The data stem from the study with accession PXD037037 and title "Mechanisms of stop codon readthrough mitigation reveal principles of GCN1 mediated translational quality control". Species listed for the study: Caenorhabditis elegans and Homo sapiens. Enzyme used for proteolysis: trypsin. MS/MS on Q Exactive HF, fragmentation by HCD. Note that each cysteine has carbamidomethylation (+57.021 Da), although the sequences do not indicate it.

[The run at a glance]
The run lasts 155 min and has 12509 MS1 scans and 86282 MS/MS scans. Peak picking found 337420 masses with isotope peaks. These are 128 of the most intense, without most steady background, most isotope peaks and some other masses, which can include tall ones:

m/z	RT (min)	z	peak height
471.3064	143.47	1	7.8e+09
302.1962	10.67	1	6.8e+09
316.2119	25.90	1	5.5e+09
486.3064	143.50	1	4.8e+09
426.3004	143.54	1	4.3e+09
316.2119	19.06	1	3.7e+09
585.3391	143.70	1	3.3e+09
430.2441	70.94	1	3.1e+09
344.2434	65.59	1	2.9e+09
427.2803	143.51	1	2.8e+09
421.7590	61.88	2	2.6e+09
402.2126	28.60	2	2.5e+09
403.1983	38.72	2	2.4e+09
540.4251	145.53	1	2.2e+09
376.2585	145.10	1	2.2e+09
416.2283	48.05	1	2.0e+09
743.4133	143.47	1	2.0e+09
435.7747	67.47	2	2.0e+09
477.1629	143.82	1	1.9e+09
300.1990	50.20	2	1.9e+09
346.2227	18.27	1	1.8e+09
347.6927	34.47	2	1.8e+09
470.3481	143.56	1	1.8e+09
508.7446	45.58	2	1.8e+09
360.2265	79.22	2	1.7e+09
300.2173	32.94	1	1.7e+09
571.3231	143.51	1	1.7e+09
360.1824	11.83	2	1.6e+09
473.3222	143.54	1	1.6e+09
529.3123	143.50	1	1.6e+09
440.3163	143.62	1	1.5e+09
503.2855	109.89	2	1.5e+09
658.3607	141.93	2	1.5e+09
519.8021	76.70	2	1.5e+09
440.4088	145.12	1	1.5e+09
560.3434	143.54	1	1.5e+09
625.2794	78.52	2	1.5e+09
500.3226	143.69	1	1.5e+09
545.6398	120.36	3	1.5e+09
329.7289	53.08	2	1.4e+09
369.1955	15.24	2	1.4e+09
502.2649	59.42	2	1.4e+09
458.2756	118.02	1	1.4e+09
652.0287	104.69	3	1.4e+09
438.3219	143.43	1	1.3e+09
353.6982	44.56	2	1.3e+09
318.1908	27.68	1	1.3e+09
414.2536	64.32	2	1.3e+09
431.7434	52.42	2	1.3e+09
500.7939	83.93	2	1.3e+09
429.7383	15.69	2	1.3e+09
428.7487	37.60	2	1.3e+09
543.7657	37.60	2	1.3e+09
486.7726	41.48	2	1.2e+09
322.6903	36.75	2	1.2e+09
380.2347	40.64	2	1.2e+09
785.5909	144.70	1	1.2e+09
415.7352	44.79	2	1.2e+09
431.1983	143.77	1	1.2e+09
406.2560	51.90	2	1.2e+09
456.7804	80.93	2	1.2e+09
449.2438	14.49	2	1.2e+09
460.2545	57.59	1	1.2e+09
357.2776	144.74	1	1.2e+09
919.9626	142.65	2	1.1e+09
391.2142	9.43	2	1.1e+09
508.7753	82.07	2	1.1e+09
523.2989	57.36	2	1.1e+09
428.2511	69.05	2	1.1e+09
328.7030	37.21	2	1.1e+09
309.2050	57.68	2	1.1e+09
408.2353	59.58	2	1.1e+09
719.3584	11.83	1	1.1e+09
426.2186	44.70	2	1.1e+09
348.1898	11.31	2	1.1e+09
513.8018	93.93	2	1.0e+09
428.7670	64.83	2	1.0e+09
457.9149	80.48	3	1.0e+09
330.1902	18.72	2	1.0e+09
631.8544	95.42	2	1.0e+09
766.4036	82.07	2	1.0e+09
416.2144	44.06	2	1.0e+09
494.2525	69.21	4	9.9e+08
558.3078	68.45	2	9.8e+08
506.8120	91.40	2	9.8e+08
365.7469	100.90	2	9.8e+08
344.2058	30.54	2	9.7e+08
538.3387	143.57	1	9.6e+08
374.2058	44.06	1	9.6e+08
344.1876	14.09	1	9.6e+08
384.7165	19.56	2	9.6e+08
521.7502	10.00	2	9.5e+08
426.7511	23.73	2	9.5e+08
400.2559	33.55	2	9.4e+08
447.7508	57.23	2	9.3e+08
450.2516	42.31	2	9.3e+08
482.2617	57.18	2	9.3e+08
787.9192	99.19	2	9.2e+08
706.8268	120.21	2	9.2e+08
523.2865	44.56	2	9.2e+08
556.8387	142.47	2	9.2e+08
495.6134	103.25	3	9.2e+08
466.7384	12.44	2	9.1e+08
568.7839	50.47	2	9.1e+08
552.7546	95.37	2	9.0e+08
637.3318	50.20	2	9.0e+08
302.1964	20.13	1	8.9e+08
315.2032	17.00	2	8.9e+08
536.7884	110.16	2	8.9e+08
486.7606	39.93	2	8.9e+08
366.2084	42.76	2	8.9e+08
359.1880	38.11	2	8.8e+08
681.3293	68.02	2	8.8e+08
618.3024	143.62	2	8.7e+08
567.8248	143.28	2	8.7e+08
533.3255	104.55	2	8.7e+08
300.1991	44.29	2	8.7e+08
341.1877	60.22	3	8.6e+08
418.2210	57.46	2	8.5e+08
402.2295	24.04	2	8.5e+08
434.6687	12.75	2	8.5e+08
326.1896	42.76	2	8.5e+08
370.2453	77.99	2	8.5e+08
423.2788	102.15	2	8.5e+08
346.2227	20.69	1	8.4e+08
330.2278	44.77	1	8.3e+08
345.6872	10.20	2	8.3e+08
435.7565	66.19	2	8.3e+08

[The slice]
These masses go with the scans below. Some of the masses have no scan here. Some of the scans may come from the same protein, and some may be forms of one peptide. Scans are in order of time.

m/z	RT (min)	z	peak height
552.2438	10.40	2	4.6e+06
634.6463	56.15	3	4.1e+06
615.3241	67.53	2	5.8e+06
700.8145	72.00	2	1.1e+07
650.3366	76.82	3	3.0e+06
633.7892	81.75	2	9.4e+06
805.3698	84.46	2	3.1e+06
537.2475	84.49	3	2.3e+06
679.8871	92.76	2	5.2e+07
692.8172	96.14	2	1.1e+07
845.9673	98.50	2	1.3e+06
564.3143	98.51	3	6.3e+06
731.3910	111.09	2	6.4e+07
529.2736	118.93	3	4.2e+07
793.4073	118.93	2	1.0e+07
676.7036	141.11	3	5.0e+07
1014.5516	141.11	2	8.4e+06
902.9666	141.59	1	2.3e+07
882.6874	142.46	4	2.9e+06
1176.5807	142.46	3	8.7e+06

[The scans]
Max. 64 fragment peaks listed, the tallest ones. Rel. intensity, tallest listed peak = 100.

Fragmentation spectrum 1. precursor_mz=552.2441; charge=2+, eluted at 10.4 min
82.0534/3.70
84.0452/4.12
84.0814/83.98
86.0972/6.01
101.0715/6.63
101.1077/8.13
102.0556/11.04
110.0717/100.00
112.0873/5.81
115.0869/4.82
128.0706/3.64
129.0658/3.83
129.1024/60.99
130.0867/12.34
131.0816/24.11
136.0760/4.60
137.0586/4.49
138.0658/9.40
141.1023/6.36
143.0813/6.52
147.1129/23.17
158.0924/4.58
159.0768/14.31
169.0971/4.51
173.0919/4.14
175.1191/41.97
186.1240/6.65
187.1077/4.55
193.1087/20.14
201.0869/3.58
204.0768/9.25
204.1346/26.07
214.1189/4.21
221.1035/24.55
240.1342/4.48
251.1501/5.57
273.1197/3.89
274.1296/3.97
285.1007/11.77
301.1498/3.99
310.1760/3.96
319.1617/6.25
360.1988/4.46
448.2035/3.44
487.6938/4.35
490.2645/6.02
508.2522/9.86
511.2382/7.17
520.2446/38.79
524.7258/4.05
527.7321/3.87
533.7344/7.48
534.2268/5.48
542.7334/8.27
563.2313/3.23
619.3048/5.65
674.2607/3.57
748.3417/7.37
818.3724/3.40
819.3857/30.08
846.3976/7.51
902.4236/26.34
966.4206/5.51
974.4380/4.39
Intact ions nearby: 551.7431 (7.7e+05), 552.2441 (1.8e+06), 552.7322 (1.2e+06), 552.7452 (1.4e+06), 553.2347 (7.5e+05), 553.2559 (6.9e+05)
Fragment assignments: y1 +R (175.1191); y4 +TVD (490.2645); y5 +E (619.3048); y6 +E (748.3417); y7 +A (819.3857); y8 +M(ox) (966.4206); b2 +HM(ox) (285.1007); y1-NH3 (158.0924); y2-NH3 (273.1197); y5-H2O(2+) (301.1498); y8-CH4SO (902.4236); b2-CH4SO (221.1035); precursor-CH4SO(2+) (520.2446); immonium E-H2O (84.0452); immonium E (102.0556); immonium H (110.0717); immonium R-NH3 (112.0873)
Peptide call: HM(ox)AEETVDR [99%]
From: Probable glycerol-3-phosphate dehydrogenase, mitochondrial (gpdh-3, P90795)

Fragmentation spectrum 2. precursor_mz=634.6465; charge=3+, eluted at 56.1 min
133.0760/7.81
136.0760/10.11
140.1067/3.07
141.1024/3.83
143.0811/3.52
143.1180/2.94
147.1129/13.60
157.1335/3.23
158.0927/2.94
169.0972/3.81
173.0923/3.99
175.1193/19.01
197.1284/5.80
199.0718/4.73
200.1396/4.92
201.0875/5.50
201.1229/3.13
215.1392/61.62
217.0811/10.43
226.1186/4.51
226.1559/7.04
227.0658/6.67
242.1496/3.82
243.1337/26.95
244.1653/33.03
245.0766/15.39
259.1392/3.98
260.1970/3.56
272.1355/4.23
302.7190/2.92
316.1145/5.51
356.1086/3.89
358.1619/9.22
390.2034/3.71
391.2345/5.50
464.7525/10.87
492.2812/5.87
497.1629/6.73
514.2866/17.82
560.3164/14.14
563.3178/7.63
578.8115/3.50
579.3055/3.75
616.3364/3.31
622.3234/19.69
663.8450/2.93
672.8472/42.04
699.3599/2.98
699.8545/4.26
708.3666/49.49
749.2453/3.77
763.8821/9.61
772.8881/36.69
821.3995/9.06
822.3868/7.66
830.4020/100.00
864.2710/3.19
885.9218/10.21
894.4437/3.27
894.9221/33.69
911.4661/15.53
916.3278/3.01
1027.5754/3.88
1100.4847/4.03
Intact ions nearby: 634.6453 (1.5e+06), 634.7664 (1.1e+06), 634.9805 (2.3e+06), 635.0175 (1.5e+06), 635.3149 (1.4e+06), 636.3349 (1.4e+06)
Fragment assignments: y1 +R (175.1193); y5 (560.3164); y8(2+) +PRD (464.7525); y9 +V (1027.5754); y9(2+) (514.2866); y10(2+) +E (578.8115); y11(2+) +S (622.3234); y12(2+) +T (672.8472); y13(2+) +A (708.3666); y14(2+) +E (772.8881); y15(2+) +D (830.4020); y16(2+) +E (894.9221); b2 +LE (243.1337); b3 +D (358.1619); y1-NH3 (158.0927); y2-NH3 (272.1355); y8-NH3 (911.4661); y12-H2O(2+) (663.8450); y13-H2O(2+) (699.3599); y13-NH3(2+) (699.8545); y14-H2O(2+) (763.8821); y15-H2O(2+) (821.3995); y16-H2O(2+) (885.9218); a2 (215.1392); internal AT (173.0923); internal VP (197.1284); internal SE-H2O (199.0718); internal EA (201.0875); internal SE (217.0811); internal ED-H2O (227.0658); internal ED (245.0766); internal DEA (316.1145)
Peptide call: LEDEATSEVPRDTAVNR [99%]
From: Nucleoporin_N domain-containing protein (npp-8, Q95Y15)

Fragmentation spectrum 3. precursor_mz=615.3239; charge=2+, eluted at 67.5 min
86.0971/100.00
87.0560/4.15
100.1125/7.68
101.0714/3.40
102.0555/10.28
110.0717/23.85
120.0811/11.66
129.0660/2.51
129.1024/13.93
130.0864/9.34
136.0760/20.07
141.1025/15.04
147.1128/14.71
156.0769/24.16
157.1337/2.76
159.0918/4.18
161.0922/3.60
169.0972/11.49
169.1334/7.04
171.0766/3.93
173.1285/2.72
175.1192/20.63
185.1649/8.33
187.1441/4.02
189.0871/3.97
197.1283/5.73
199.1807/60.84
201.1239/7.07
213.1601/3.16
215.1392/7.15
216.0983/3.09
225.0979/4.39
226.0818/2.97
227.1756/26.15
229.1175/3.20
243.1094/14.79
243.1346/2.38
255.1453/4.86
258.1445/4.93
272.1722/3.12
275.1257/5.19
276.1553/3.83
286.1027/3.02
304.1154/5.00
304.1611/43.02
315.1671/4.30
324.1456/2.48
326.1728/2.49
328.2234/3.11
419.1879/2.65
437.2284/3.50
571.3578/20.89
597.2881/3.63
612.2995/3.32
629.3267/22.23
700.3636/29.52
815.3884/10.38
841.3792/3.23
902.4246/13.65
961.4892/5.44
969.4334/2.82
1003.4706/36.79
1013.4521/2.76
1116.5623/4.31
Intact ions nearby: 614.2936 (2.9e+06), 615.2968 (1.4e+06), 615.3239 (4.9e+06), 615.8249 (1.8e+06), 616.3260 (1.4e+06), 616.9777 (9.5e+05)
Fragment assignments: y1 +R (175.1192); y2 +E (304.1611); y3 +D (419.1879); y5 +PI (629.3267); y5(2+) (315.1671); y6 +A (700.3636); y7 +D (815.3884); y8 +S (902.4246); y9 +T (1003.4706); y10 +L (1116.5623); b2 +IL (227.1756); b3 +T (328.2234); y5-NH3 (612.2995); a2 (199.1807); internal AP-CO (141.1025); internal TS-CO (161.0922); internal AP (169.0972); internal TS-H2O (171.0766); internal LT-CO (187.1441); internal TS (189.0871); internal LT-H2O (197.1283); internal ID-CO (201.1239); internal LT (215.1392); internal ID (229.1175); internal TSD-H2O (286.1027); internal TSD (304.1154); internal PID (326.1728); immonium L/I (86.0971); immonium E (102.0555)
Peptide call: ILTSDAPIDER [99%]
From: Nucleoporin_N domain-containing protein (npp-8, Q95Y15)

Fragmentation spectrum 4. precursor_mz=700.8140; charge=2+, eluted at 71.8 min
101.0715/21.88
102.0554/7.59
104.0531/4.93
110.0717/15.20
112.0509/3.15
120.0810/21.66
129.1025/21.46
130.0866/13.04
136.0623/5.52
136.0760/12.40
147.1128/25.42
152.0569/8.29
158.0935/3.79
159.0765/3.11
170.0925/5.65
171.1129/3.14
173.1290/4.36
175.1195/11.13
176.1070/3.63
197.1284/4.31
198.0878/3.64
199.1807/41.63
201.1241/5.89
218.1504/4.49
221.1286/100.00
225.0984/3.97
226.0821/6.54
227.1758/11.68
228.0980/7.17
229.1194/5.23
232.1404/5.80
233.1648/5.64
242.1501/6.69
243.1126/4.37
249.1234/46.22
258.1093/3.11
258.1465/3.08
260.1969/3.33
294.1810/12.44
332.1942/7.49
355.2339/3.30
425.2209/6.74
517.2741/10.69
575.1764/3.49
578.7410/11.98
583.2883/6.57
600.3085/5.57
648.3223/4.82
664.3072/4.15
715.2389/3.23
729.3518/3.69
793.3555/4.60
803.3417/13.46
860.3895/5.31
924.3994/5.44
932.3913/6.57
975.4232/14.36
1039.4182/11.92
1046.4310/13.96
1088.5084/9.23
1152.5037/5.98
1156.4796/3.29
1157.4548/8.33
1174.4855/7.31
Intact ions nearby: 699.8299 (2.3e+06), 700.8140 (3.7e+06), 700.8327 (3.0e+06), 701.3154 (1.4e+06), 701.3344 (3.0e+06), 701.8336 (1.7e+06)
Fragment assignments: y1 +K (147.1128); y2 +A (218.1504); y3 +N (332.1942); y5 +GQ (517.2741); y6 +M(ox) (664.3072); y7 +E (793.3555); y8 +M (924.3994); y9 +D (1039.4182); y10 +I (1152.5037); b2 +TF (249.1234); y1-H2O (129.1025); y1-NH3 (130.0866); y2-NH3 (201.1241); y6-CH4SO (600.3085); y7-CH4SO (729.3518); y8-CH4SO (860.3895); y9-CH4SO (975.4232); y10-CH4SO (1088.5084); a2 (221.1286); internal ID (229.1194); immonium Q (101.0715); immonium E (102.0554); immonium M (104.0531); immonium F (120.0810)
Peptide call: TFIDMEM(ox)GQNAK [98%]
From: Probable glycerol-3-phosphate dehydrogenase, mitochondrial (gpdh-3, P90795)

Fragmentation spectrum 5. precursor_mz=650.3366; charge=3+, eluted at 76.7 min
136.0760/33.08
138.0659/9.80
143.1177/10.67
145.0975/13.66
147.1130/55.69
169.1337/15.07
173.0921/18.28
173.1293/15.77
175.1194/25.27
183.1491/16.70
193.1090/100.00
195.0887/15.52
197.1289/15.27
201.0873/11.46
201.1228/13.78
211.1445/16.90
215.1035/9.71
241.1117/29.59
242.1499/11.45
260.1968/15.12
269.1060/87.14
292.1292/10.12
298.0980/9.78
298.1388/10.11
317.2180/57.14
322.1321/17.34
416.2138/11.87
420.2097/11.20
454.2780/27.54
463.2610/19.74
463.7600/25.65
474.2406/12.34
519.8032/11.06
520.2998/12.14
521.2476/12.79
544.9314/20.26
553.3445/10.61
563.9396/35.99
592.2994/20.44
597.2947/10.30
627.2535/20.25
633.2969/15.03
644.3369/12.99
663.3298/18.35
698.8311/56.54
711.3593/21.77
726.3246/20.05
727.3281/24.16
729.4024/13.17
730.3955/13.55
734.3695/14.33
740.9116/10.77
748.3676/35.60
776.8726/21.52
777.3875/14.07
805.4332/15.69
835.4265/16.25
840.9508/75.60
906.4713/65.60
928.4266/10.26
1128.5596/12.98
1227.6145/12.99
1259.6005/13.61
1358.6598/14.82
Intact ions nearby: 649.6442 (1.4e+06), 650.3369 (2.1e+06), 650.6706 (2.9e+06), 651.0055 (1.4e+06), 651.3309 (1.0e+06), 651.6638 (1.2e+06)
Fragment assignments: y1 +K (147.1130); y2 +L (260.1968); y3 +G (317.2180); y4 +H (454.2780); y5 +V (553.3445); y13(2+) (740.9116); y14(2+) +E (805.4332); y15(2+) +A (840.9508); y16(2+) +M (906.4713); b2 +HM (269.1060); b12(2+) (698.8311); b13(2+) +V (748.3676); b3-H2O (322.1321); a2 (241.1117); precursor-H2O(3+) (644.3369)
Peptide call: HMAEETVDRVVEVHGLK [99%]
From: Probable glycerol-3-phosphate dehydrogenase, mitochondrial (gpdh-3, P90795)
Likely also present: CHDTLVVDTATAAATSGEK/3 at m/z 649.64, with b2 (298.0980); y4 (420.2097); b5 (627.2535); y7 (663.3298); b6 (726.3246); y8 (734.3695)

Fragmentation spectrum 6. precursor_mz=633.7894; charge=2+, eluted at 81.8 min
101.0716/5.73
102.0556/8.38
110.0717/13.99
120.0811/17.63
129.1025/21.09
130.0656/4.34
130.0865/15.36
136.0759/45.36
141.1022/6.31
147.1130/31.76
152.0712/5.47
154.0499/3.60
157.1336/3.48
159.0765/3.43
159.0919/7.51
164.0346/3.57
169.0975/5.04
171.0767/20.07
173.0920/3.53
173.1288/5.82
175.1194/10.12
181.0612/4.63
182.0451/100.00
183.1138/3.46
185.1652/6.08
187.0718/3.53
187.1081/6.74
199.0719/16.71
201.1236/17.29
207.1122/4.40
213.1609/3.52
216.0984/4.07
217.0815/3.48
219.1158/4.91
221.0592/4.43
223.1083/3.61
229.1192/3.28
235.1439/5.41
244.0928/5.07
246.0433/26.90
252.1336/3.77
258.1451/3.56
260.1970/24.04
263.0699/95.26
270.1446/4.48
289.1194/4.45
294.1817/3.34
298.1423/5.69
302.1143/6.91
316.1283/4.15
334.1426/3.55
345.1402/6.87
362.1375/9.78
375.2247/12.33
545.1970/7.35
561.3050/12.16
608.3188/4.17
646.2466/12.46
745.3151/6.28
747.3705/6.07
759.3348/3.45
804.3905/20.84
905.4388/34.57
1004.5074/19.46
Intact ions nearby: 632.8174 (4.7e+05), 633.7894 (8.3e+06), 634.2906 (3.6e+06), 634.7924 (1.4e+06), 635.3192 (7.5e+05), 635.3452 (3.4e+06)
Fragment assignments: y1 +K (147.1130); y2 +I (260.1970); y3 +D (375.2247); y4 +W (561.3050); y6 +GE (747.3705); y7 +G (804.3905); y8 +T (905.4388); y9 +V (1004.5074); b2 +DM(ox) (263.0699); b3 +V (362.1375); y1-H2O (129.1025); y1-NH3 (130.0865); b2-CH4SO (199.0719); b3-CH4SO (298.1423); a3 (334.1426); internal TGG (216.0984); internal GGE (244.0928); internal VTG (258.1451); internal TGGE (345.1402); immonium E (102.0556); immonium W (159.0919)
Peptide call: DM(ox)VTGGEWDIK [99%]
From: Probable glycerol-3-phosphate dehydrogenase, mitochondrial (gpdh-3, P90795)

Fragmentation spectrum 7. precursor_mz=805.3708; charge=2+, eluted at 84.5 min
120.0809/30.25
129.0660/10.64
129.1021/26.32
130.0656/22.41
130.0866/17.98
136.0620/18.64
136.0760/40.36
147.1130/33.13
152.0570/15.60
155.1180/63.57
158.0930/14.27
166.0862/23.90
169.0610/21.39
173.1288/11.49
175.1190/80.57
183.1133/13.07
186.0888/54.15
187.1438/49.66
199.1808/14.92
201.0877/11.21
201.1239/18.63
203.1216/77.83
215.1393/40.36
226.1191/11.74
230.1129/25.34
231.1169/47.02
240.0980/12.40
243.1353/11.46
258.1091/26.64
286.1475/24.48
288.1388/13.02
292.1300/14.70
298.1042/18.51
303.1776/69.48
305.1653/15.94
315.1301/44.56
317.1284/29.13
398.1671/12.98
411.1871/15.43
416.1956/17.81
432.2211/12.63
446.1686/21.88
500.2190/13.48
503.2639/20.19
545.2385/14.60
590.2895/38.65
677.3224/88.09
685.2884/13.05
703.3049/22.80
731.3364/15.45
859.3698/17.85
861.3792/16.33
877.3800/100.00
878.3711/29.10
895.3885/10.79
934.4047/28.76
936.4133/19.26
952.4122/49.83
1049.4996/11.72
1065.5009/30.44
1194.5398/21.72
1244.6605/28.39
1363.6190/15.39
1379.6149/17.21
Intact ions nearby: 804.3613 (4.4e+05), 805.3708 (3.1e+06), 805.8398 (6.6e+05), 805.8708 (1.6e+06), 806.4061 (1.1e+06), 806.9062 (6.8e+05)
Fragment assignments: y1 +R (175.1190); y2 +Q (303.1776); y3 +E (432.2211); y4 +A (503.2639); y5 +S (590.2895); y6 +S (677.3224); y7 +W(diox) (895.3885); y8 +G (952.4122); y9 +L (1065.5009); y10 +E (1194.5398); y12 +GQ (1379.6149); b2 +VM (231.1169); b3 +G (288.1388); b4 +Q (416.1956); b5 +E (545.2385); y1-NH3 (158.0930); y2-NH3 (286.1475); y7-H2O (877.3800); y7-NH3 (878.3711); y8-H2O (934.4047); a2 (203.1216); internal GQ (186.0888); internal AE (201.0877); internal EL-CO (215.1393); internal QE-CO (230.1129); internal QE-H2O (240.0980); internal EL (243.1353); internal QE (258.1091); internal GQE (315.1301); internal MGQ (317.1284); internal MGQE (446.1686)
Peptide call: VMGQELGW(diox)SSAEQR [90%]
From: Probable glycerol-3-phosphate dehydrogenase, mitochondrial (gpdh-3, P90795)

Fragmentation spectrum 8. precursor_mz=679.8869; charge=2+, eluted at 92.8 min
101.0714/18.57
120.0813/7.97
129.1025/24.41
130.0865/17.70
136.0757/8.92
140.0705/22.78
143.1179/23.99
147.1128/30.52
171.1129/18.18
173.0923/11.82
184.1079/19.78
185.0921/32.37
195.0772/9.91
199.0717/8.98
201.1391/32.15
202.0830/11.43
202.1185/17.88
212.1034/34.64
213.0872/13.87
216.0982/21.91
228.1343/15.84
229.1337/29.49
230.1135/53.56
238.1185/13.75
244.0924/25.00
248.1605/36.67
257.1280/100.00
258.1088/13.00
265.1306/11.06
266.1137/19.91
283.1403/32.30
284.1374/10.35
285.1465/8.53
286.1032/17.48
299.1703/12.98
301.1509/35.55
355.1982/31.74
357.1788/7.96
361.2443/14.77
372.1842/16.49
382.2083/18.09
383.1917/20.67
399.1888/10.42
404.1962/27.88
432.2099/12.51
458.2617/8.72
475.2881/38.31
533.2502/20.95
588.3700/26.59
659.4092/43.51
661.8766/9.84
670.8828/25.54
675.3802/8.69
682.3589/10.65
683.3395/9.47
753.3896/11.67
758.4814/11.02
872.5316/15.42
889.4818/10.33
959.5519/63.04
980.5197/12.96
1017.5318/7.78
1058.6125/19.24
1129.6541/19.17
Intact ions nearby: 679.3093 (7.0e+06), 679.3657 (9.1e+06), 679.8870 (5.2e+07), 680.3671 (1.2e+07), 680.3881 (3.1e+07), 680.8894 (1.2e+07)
Fragment assignments: y1 +K (147.1128); y2 +T (248.1605); y3 +L (361.2443); y4 +N (475.2881); y5 +L (588.3700); y6 +A (659.4092); y7 +V (758.4814); y9 +SN (959.5519); y10 +V (1058.6125); y11 +A (1129.6541); b2 +QT (230.1135); b3 +A (301.1509); y1-H2O (129.1025); y1-NH3 (130.0865); y4-NH3 (458.2617); b2-H2O (212.1034); b2-NH3 (213.0872); b3-H2O (283.1403); b4-H2O (382.2083); b4-NH3 (383.1917); b7-NH3 (683.3395); b8-H2O (753.3896); b10-H2O (980.5197); a1 (101.0714); a2 (202.1185); precursor-H2O(2+) (670.8828); internal AV-CO (143.1179); internal AV (171.1129); internal TA (173.0923); internal SN (202.0830); internal LN (228.1343); internal ALN (299.1703)
Peptide call: QTAVSNVALNLTK [99%]
From: Probable glycerol-3-phosphate dehydrogenase, mitochondrial (gpdh-3, P90795)

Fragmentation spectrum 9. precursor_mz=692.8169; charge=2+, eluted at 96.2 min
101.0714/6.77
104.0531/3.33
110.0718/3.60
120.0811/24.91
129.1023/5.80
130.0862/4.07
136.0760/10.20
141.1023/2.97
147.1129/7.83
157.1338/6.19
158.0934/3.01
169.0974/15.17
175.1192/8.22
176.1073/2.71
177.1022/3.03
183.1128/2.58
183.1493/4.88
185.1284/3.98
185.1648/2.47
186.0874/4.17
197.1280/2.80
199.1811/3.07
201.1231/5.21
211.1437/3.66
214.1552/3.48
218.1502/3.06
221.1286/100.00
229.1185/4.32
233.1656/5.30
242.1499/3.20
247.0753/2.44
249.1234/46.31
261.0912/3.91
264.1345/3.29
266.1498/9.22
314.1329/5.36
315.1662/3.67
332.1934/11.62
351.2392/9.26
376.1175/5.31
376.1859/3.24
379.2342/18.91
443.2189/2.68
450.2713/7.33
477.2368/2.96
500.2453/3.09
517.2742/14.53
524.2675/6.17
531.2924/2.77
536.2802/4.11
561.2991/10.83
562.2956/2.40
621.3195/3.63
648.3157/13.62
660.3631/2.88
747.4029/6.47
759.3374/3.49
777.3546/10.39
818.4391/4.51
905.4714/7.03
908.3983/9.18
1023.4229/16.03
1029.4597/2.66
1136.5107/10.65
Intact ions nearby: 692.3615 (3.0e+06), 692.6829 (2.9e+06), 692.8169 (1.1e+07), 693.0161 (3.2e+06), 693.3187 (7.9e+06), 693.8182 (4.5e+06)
Against scan 4, this peptide measures about 15.99 Da lighter. The peaks in common include that scan's b2, y1, y2, y3 and y5. Shifted by that mass: scan 4's y6 to 648.3157, y7 to 777.3546, y8 to 908.3983, y9 to 1023.4229, y10 to 1136.5107.
Fragment assignments: y1 +K (147.1129); y2 +A (218.1502); y3 +N (332.1934); y5 +GQ (517.2742); y6 +M (648.3157); y7 +E (777.3546); y8 +M (908.3983); y9 +D (1023.4229); y10 +I (1136.5107); b2 +TF (249.1234); b4 +ID (477.2368); y1-H2O (129.1023); y1-NH3 (130.0862); y2-NH3 (201.1231); y3-NH3 (315.1662); y5-NH3 (500.2453); a2 (221.1286); internal GQ-CO (158.0934); internal GQ (186.0874); internal ID (229.1185); internal DM (247.0753); internal ME (261.0912); internal DME (376.1175); internal FID (376.1859); immonium Q (101.0714); immonium M (104.0531); immonium F (120.0811)
Peptide call: TFIDMEMGQNAK [99%]
From: Probable glycerol-3-phosphate dehydrogenase, mitochondrial (gpdh-3, P90795)

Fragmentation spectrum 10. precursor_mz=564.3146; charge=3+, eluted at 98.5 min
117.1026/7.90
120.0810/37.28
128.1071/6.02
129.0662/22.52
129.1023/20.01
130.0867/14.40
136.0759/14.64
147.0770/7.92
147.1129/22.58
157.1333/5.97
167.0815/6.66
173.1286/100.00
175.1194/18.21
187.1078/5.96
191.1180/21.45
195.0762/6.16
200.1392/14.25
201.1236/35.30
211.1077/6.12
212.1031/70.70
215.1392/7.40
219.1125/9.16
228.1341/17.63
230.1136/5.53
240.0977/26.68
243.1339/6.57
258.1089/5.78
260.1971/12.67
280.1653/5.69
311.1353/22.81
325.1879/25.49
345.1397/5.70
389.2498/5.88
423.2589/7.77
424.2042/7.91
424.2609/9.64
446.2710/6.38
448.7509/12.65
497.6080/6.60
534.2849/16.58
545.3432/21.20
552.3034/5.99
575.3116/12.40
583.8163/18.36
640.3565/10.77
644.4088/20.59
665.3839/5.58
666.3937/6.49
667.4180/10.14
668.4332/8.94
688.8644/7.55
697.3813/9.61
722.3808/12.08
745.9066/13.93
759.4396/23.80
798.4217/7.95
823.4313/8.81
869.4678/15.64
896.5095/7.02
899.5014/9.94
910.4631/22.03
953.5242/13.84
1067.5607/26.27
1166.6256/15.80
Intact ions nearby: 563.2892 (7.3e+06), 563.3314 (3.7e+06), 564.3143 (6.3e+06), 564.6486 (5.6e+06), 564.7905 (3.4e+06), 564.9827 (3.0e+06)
Fragment assignments: y1 +R (175.1194); y3 +LT (389.2498); y5 +GV (545.3432); y6 +V (644.4088); y7 +D (759.4396); y8 +H (896.5095); y8(2+) (448.7509); y9 +G (953.5242); y10 +N (1067.5607); y10(2+) (534.2849); y11 +V (1166.6256); y11(2+) (583.8163); y12(2+) +I (640.3565); y13(2+) +N (697.3813); y14(2+) +P (745.9066); y14(3+) (497.6080); b2 +TV (201.1236); y11-NH3(2+) (575.3116); y13-NH3(2+) (688.8644); b3-H2O (280.1653); a2 (173.1286); internal NI-CO (200.1392); internal PN (212.1031); internal LT (215.1392); internal NI (228.1341); internal PNI (325.1879)
Peptide call: TVPNIVNGHDVGVLTR [99%]
From: Intestinal acid phosphatase (pho-1, Q19076)

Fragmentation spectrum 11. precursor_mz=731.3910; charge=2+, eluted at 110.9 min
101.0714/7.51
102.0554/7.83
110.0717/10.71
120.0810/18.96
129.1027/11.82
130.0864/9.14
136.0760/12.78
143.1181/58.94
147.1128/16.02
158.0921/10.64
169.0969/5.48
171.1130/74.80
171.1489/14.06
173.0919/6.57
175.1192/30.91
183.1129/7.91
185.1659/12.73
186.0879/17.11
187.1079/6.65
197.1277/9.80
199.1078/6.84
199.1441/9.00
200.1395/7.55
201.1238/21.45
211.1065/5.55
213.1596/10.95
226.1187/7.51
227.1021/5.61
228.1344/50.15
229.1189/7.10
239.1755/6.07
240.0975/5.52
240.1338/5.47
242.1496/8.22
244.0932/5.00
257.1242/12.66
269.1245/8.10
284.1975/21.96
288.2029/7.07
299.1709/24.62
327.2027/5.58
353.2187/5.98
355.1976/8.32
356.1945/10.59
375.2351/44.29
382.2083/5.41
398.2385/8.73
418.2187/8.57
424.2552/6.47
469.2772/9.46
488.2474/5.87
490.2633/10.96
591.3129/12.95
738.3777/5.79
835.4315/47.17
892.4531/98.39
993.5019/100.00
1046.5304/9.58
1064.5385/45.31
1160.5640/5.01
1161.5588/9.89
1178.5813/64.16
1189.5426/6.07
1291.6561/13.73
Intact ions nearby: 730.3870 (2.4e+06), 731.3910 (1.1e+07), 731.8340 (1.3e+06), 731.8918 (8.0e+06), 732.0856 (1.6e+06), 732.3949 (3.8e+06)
Fragment assignments: y1 +R (175.1192); y2 +I (288.2029); y3 +S (375.2351); y4 +D (490.2633); y5 +T (591.3129); y6 +F (738.3777); y7 +P (835.4315); y7(2+) (418.2187); y8 +G (892.4531); y9 +T (993.5019); y10 +A (1064.5385); y11 +N (1178.5813); y12 +I (1291.6561); b2 +AV (171.1130); b3 +I (284.1975); b4 +N (398.2385); b5 +A (469.2772); y1-NH3 (158.0921); y9-H2O(2+) (488.2474); y10-H2O (1046.5304); y11-H2O (1160.5640); y11-NH3 (1161.5588); a2 (143.1181); internal AT (173.0919); internal SI-H2O (183.1129); internal VI-CO (185.1659); internal NA (186.0879); internal IN-CO (200.1395); internal SI (201.1238); internal VI (213.1596); internal IN (228.1344); internal INA (299.1709); internal VIN (327.2027); immonium F (120.0810)
Peptide call: AVINATGPFTDSIR [99%]
From: Probable glycerol-3-phosphate dehydrogenase, mitochondrial (gpdh-3, P90795)

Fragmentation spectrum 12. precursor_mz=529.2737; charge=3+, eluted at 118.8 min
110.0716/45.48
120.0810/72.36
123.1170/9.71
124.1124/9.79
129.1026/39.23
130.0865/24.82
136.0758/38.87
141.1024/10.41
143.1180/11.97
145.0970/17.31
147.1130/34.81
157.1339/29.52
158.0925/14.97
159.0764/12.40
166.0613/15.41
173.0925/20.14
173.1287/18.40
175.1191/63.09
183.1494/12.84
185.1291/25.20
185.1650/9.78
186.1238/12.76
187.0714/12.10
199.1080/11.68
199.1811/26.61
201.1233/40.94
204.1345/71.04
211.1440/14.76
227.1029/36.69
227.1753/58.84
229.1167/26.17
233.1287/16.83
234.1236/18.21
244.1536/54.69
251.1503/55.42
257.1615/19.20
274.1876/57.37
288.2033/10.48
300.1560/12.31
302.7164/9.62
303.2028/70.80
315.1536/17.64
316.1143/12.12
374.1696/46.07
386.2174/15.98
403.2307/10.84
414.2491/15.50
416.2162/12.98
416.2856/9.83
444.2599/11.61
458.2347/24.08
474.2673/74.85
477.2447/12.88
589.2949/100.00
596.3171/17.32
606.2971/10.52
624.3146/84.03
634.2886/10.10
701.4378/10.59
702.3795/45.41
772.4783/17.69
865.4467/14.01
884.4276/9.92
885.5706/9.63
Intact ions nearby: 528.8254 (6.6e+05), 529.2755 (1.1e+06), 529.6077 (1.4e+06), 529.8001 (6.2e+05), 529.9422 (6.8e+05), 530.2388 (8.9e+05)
Fragment assignments: y1 +R (175.1191); y2 +V (274.1876); y3 +E (403.2307); y4 +A (474.2673); y5 +D (589.2949); y6 +L (702.3795); y7 +Y (865.4467); b2 +LH (251.1503); b4 +PE (477.2447); b5 +F (624.3146); b7 +PY (884.4276); y1-NH3 (158.0925); y2-NH3 (257.1615); a5 (596.3171); internal DA-CO (159.0764); internal DA (187.0714); internal PE-CO (199.1080); internal LD-CO (201.1233); internal PE (227.1029); internal LD (229.1167); internal LDA (300.1560); internal DAE (316.1143); internal PEF (374.1696); internal PEFPY (634.2886); immonium H (110.0716); immonium F (120.0810); immonium Y (136.0758)
Peptide call: LHPEFPYLDAEVR [99%]
From: Probable glycerol-3-phosphate dehydrogenase, mitochondrial (gpdh-3, P90795)

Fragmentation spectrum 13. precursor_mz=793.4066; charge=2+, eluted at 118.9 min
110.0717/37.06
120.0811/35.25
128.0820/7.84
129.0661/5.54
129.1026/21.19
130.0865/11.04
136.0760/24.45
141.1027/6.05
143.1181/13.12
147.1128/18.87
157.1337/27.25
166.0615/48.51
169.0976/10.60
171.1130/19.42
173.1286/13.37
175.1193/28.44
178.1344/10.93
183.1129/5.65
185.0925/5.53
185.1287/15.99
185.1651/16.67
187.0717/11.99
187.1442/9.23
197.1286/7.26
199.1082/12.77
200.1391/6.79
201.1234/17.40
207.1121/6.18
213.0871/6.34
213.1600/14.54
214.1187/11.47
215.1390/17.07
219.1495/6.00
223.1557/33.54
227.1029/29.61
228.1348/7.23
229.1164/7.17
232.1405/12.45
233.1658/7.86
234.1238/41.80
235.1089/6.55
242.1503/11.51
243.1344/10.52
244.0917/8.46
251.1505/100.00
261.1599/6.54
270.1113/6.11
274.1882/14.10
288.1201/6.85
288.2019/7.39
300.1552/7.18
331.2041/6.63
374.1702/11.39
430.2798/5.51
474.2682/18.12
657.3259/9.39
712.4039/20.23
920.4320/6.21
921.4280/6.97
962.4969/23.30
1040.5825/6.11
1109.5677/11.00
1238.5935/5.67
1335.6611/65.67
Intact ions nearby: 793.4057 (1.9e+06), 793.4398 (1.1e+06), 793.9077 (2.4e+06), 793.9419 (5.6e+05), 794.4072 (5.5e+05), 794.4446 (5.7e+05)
Same neutral mass as scan 12, in a different charge state and at about the same time. Recurring here: scan 12's b2, y1, y2 and y4.
Fragment assignments: y1 +R (175.1193); y2 +V (274.1882); y4 +AE (474.2682); y8 (962.4969); y9 +F (1109.5677); y11 +PE (1335.6611); b2 +LH (251.1505); a2 (223.1557); internal LDA (300.1552); internal PEF (374.1702); immonium H (110.0717); immonium F (120.0811); immonium Y (136.0760)
Peptide call: LHPEFPYLDAEVR [99%]
From: Probable glycerol-3-phosphate dehydrogenase, mitochondrial (gpdh-3, P90795)

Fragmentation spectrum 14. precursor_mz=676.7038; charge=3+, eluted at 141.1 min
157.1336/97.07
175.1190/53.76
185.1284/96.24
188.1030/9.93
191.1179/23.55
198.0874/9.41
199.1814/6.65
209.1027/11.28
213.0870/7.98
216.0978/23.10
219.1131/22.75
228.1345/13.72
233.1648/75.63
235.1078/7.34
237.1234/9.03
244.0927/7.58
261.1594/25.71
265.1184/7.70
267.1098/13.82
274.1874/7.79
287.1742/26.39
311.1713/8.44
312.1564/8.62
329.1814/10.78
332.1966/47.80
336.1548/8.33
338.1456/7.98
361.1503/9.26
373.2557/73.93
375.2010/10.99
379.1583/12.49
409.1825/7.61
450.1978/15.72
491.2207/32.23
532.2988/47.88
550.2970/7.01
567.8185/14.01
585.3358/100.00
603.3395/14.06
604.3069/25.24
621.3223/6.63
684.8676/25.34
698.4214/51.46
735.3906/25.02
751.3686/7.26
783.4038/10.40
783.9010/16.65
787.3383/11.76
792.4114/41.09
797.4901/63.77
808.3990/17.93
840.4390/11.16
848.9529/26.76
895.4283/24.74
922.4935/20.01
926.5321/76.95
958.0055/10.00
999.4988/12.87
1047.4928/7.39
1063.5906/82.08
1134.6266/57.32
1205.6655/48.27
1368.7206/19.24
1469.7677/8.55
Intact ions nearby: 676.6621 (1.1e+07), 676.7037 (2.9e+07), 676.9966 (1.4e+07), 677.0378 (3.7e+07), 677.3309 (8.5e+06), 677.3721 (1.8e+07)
Fragment assignments: y1 +R (175.1190); y2 +V (274.1874); y3 +V (373.2557); y5 +PD (585.3358); y6 +L (698.4214); y7 +V (797.4901); y8 +E (926.5321); y9 +H (1063.5906); y9(2+) (532.2988); y10 +A (1134.6266); y10(2+) (567.8185); y11 +A (1205.6655); y11(2+) (603.3395); y12 +Y (1368.7206); y12(2+) (684.8676); y13 +T (1469.7677); y13(2+) (735.3906); y14(2+) +N (792.4114); y15(2+) +L (848.9529); y16(2+) +F (922.4935); y17(2+) +A (958.0055); b2 +LA (185.1284); b3 +F (332.1966); y14-H2O(2+) (783.4038); y14-NH3(2+) (783.9010); y15-NH3(2+) (840.4390); a2 (157.1336); internal NT-CO (188.1030); internal AF-CO (191.1179); internal NT-H2O (198.0874); internal AH (209.1027); internal PD (213.0870); internal NT (216.0978); internal AF (219.1131); internal LN (228.1345); internal FL-CO (233.1648); internal YA (235.1078); internal TY-CO (237.1234); internal FL (261.1594); internal TY (265.1184); internal HE (267.1098); internal LNT-H2O (311.1713); internal PDV (312.1564); internal LNT (329.1814); internal TYA (336.1548); internal AHE (338.1456); internal NTY-H2O (361.1503); internal FLN (375.2010); internal NTY (379.1583); internal AAHE (409.1825); internal NTYA (450.1978)
Peptide call: LAFLNTYAAHEVLPDVVR [99%]
From: Probable glycerol-3-phosphate dehydrogenase, mitochondrial (gpdh-3, P90795)
Likely also present: ALQDGLTTDFASGFISNDR/3 at m/z 676.66, with y4 (491.2207); y5 (604.3069); y6 (751.3686); y7 (808.3990); y8 (895.4283)

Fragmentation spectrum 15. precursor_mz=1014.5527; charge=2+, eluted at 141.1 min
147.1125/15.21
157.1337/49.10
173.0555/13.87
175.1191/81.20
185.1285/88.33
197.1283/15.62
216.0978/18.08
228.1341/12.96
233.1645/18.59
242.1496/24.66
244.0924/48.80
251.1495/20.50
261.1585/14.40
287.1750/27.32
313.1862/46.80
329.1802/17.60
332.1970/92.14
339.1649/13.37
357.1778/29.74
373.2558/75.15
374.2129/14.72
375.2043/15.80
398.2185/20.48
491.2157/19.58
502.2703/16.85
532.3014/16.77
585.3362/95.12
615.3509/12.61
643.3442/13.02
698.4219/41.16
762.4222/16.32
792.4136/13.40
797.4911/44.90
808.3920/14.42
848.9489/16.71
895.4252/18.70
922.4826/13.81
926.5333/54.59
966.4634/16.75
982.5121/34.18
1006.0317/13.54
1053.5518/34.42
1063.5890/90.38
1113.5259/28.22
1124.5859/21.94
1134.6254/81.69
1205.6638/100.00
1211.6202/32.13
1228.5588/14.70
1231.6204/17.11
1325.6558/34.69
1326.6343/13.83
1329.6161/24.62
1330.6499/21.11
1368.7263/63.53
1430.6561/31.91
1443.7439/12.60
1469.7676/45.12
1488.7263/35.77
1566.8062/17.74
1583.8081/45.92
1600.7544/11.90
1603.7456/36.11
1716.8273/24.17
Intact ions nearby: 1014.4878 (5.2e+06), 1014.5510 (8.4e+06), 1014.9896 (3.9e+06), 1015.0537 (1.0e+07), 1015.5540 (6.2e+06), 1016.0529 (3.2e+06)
The same neutral mass as scan 14, in a different charge state and at about the same time. Recurring here: scan 14's y9(2+), y10, y11, y12, y13, y14(2+), y15(2+) and y16(2+).
Fragment assignments: y1 +R (175.1191); y3 +VV (373.2558); y5 +PD (585.3362); y6 +L (698.4219); y7 +V (797.4911); y8 +E (926.5333); y9 +H (1063.5890); y9(2+) (532.3014); y10 +A (1134.6254); y11 +A (1205.6638); y12 +Y (1368.7263); y13 +T (1469.7676); y14 +N (1583.8081); y14(2+) (792.4136); y15(2+) +L (848.9489); y16(2+) +F (922.4826); b2 +LA (185.1285); b3 +F (332.1970); b11 (1231.6204); y14-NH3 (1566.8062); b6-NH3 (643.3442); a2 (157.1337); precursor-NH3(2+) (1006.0317); internal NT (216.0978); internal LN (228.1341); internal FL-CO (233.1645); internal FL (261.1585); internal LNT (329.1802); internal FLN (375.2043)
Peptide call: LAFLNTYAAHEVLPDVVR [99%]
From: Probable glycerol-3-phosphate dehydrogenase, mitochondrial (gpdh-3, P90795)
Likely also present: ALQDGLTTDFASGFISNDR/2 at m/z 1014.49, with b3 (313.1862); y7 (808.3920); y8 (895.4252); y9 (966.4634); y10 (1113.5259); y11 (1228.5588); y12 (1329.6161); y13 (1430.6561); y15 (1600.7544)

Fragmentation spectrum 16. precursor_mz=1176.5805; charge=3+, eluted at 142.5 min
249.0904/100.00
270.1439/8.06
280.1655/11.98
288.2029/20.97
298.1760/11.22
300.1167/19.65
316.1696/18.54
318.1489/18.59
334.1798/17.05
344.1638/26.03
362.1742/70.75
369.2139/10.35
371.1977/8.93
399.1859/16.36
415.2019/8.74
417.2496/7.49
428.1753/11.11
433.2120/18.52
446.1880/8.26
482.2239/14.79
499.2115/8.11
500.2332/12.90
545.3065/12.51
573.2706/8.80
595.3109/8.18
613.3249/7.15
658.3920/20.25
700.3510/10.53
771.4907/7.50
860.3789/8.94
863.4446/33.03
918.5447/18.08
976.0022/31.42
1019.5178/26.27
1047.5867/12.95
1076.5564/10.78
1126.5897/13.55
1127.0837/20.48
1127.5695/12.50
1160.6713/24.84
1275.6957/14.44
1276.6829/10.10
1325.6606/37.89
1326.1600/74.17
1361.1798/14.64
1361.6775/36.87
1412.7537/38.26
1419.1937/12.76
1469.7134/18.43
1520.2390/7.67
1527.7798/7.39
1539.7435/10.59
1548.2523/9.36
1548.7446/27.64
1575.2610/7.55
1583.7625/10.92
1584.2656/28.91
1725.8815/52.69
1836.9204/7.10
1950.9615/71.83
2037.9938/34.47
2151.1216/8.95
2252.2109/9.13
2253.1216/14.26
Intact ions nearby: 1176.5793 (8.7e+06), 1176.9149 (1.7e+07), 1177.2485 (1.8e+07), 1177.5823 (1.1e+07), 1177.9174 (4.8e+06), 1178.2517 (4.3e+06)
Fragment assignments: y2 +IR (288.2029); y3 +E (417.2496); y4 +Q (545.3065); y5 +L (658.3920); y7 +FI (918.5447); y8 +E (1047.5867); y9 +I (1160.6713); y10 +D (1275.6957); y11 +H (1412.7537); y12 +D (1527.7798); y14 +PT (1725.8815); y14(2+) (863.4446); y16 +PQ (1950.9615); y16(2+) (976.0022); y17 +S (2037.9938); y17(2+) (1019.5178); y18 +L (2151.1216); y19(2+) +T (1126.5897); y23(2+) (1325.6606); y24(2+) +A (1361.1798); y28(2+) (1548.2523); y29(2+) +A (1583.7625); y31(3+) +TI (1127.5695); b2 +M(ox)T (249.0904); b3 +I (362.1742); b4 +A (433.2120); y15-NH3 (1836.9204); y28-NH3(2+) (1539.7435); y29-NH3(2+) (1575.2610); b3-CH4SO (298.1760); b3-H2O (344.1638); b4-CH4SO (369.2139); b4-H2O (415.2019); b6-H2O (573.2706); b9-H2O (860.3789); a3 (334.1798); internal PSD (300.1167); internal PSDV (399.1859); internal PSDVT (500.2332); y19(2+)+i (1127.0837); y23(2+)+i (1326.1600); y24(2+)+i (1361.6775); y28(2+)+i (1548.7446); y29(2+)+i (1584.2656)
Peptide call: M(ox)TIAGTTDAPSDVTLSPQPTDHDIEFILQEIR [99%]
From: Probable glycerol-3-phosphate dehydrogenase, mitochondrial (gpdh-3, P90795)

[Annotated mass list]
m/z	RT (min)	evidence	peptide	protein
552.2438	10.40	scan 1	HM(ox)AEETVDR	gpdh-3
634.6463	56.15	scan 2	LEDEATSEVPRDTAVNR	npp-8
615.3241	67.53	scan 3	ILTSDAPIDER	npp-8
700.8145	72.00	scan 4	TFIDMEM(ox)GQNAK	gpdh-3
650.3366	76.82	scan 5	HMAEETVDRVVEVHGLK	gpdh-3
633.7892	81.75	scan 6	DM(ox)VTGGEWDIK	gpdh-3
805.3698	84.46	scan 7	VMGQELGW(diox)SSAEQR	gpdh-3
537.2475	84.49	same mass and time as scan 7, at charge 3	VMGQELGW(diox)SSAEQR	gpdh-3
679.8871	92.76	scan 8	QTAVSNVALNLTK	gpdh-3
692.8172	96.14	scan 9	TFIDMEMGQNAK	gpdh-3
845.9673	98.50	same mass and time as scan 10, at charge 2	TVPNIVNGHDVGVLTR	pho-1
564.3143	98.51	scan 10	TVPNIVNGHDVGVLTR	pho-1
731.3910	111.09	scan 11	AVINATGPFTDSIR	gpdh-3
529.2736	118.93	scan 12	LHPEFPYLDAEVR	gpdh-3
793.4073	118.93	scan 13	LHPEFPYLDAEVR	gpdh-3
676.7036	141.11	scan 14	LAFLNTYAAHEVLPDVVR	gpdh-3
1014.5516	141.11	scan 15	LAFLNTYAAHEVLPDVVR	gpdh-3
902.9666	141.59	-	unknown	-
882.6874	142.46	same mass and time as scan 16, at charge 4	M(ox)TIAGTTDAPSDVTLSPQPTDHDIEFILQEIR	gpdh-3
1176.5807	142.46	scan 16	M(ox)TIAGTTDAPSDVTLSPQPTDHDIEFILQEIR	gpdh-3

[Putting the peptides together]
- Scans 1, 4, 5, 6, 7, 8, 9, 11, 12, 13, 14, 15 and 16: 10 peptides of Probable glycerol-3-phosphate dehydrogenase, mitochondrial (gpdh-3, P90795). These scans cover residues 272-282, 285-298, 350-381, 443-459, 528-540, 560-591 and 599-623 of its 722 residues.
- Scans 2 and 3: 2 peptides of Nucleoporin_N domain-containing protein (npp-8, Q95Y15). These scans cover residues 541-551 and 946-962 of its 1340 residues.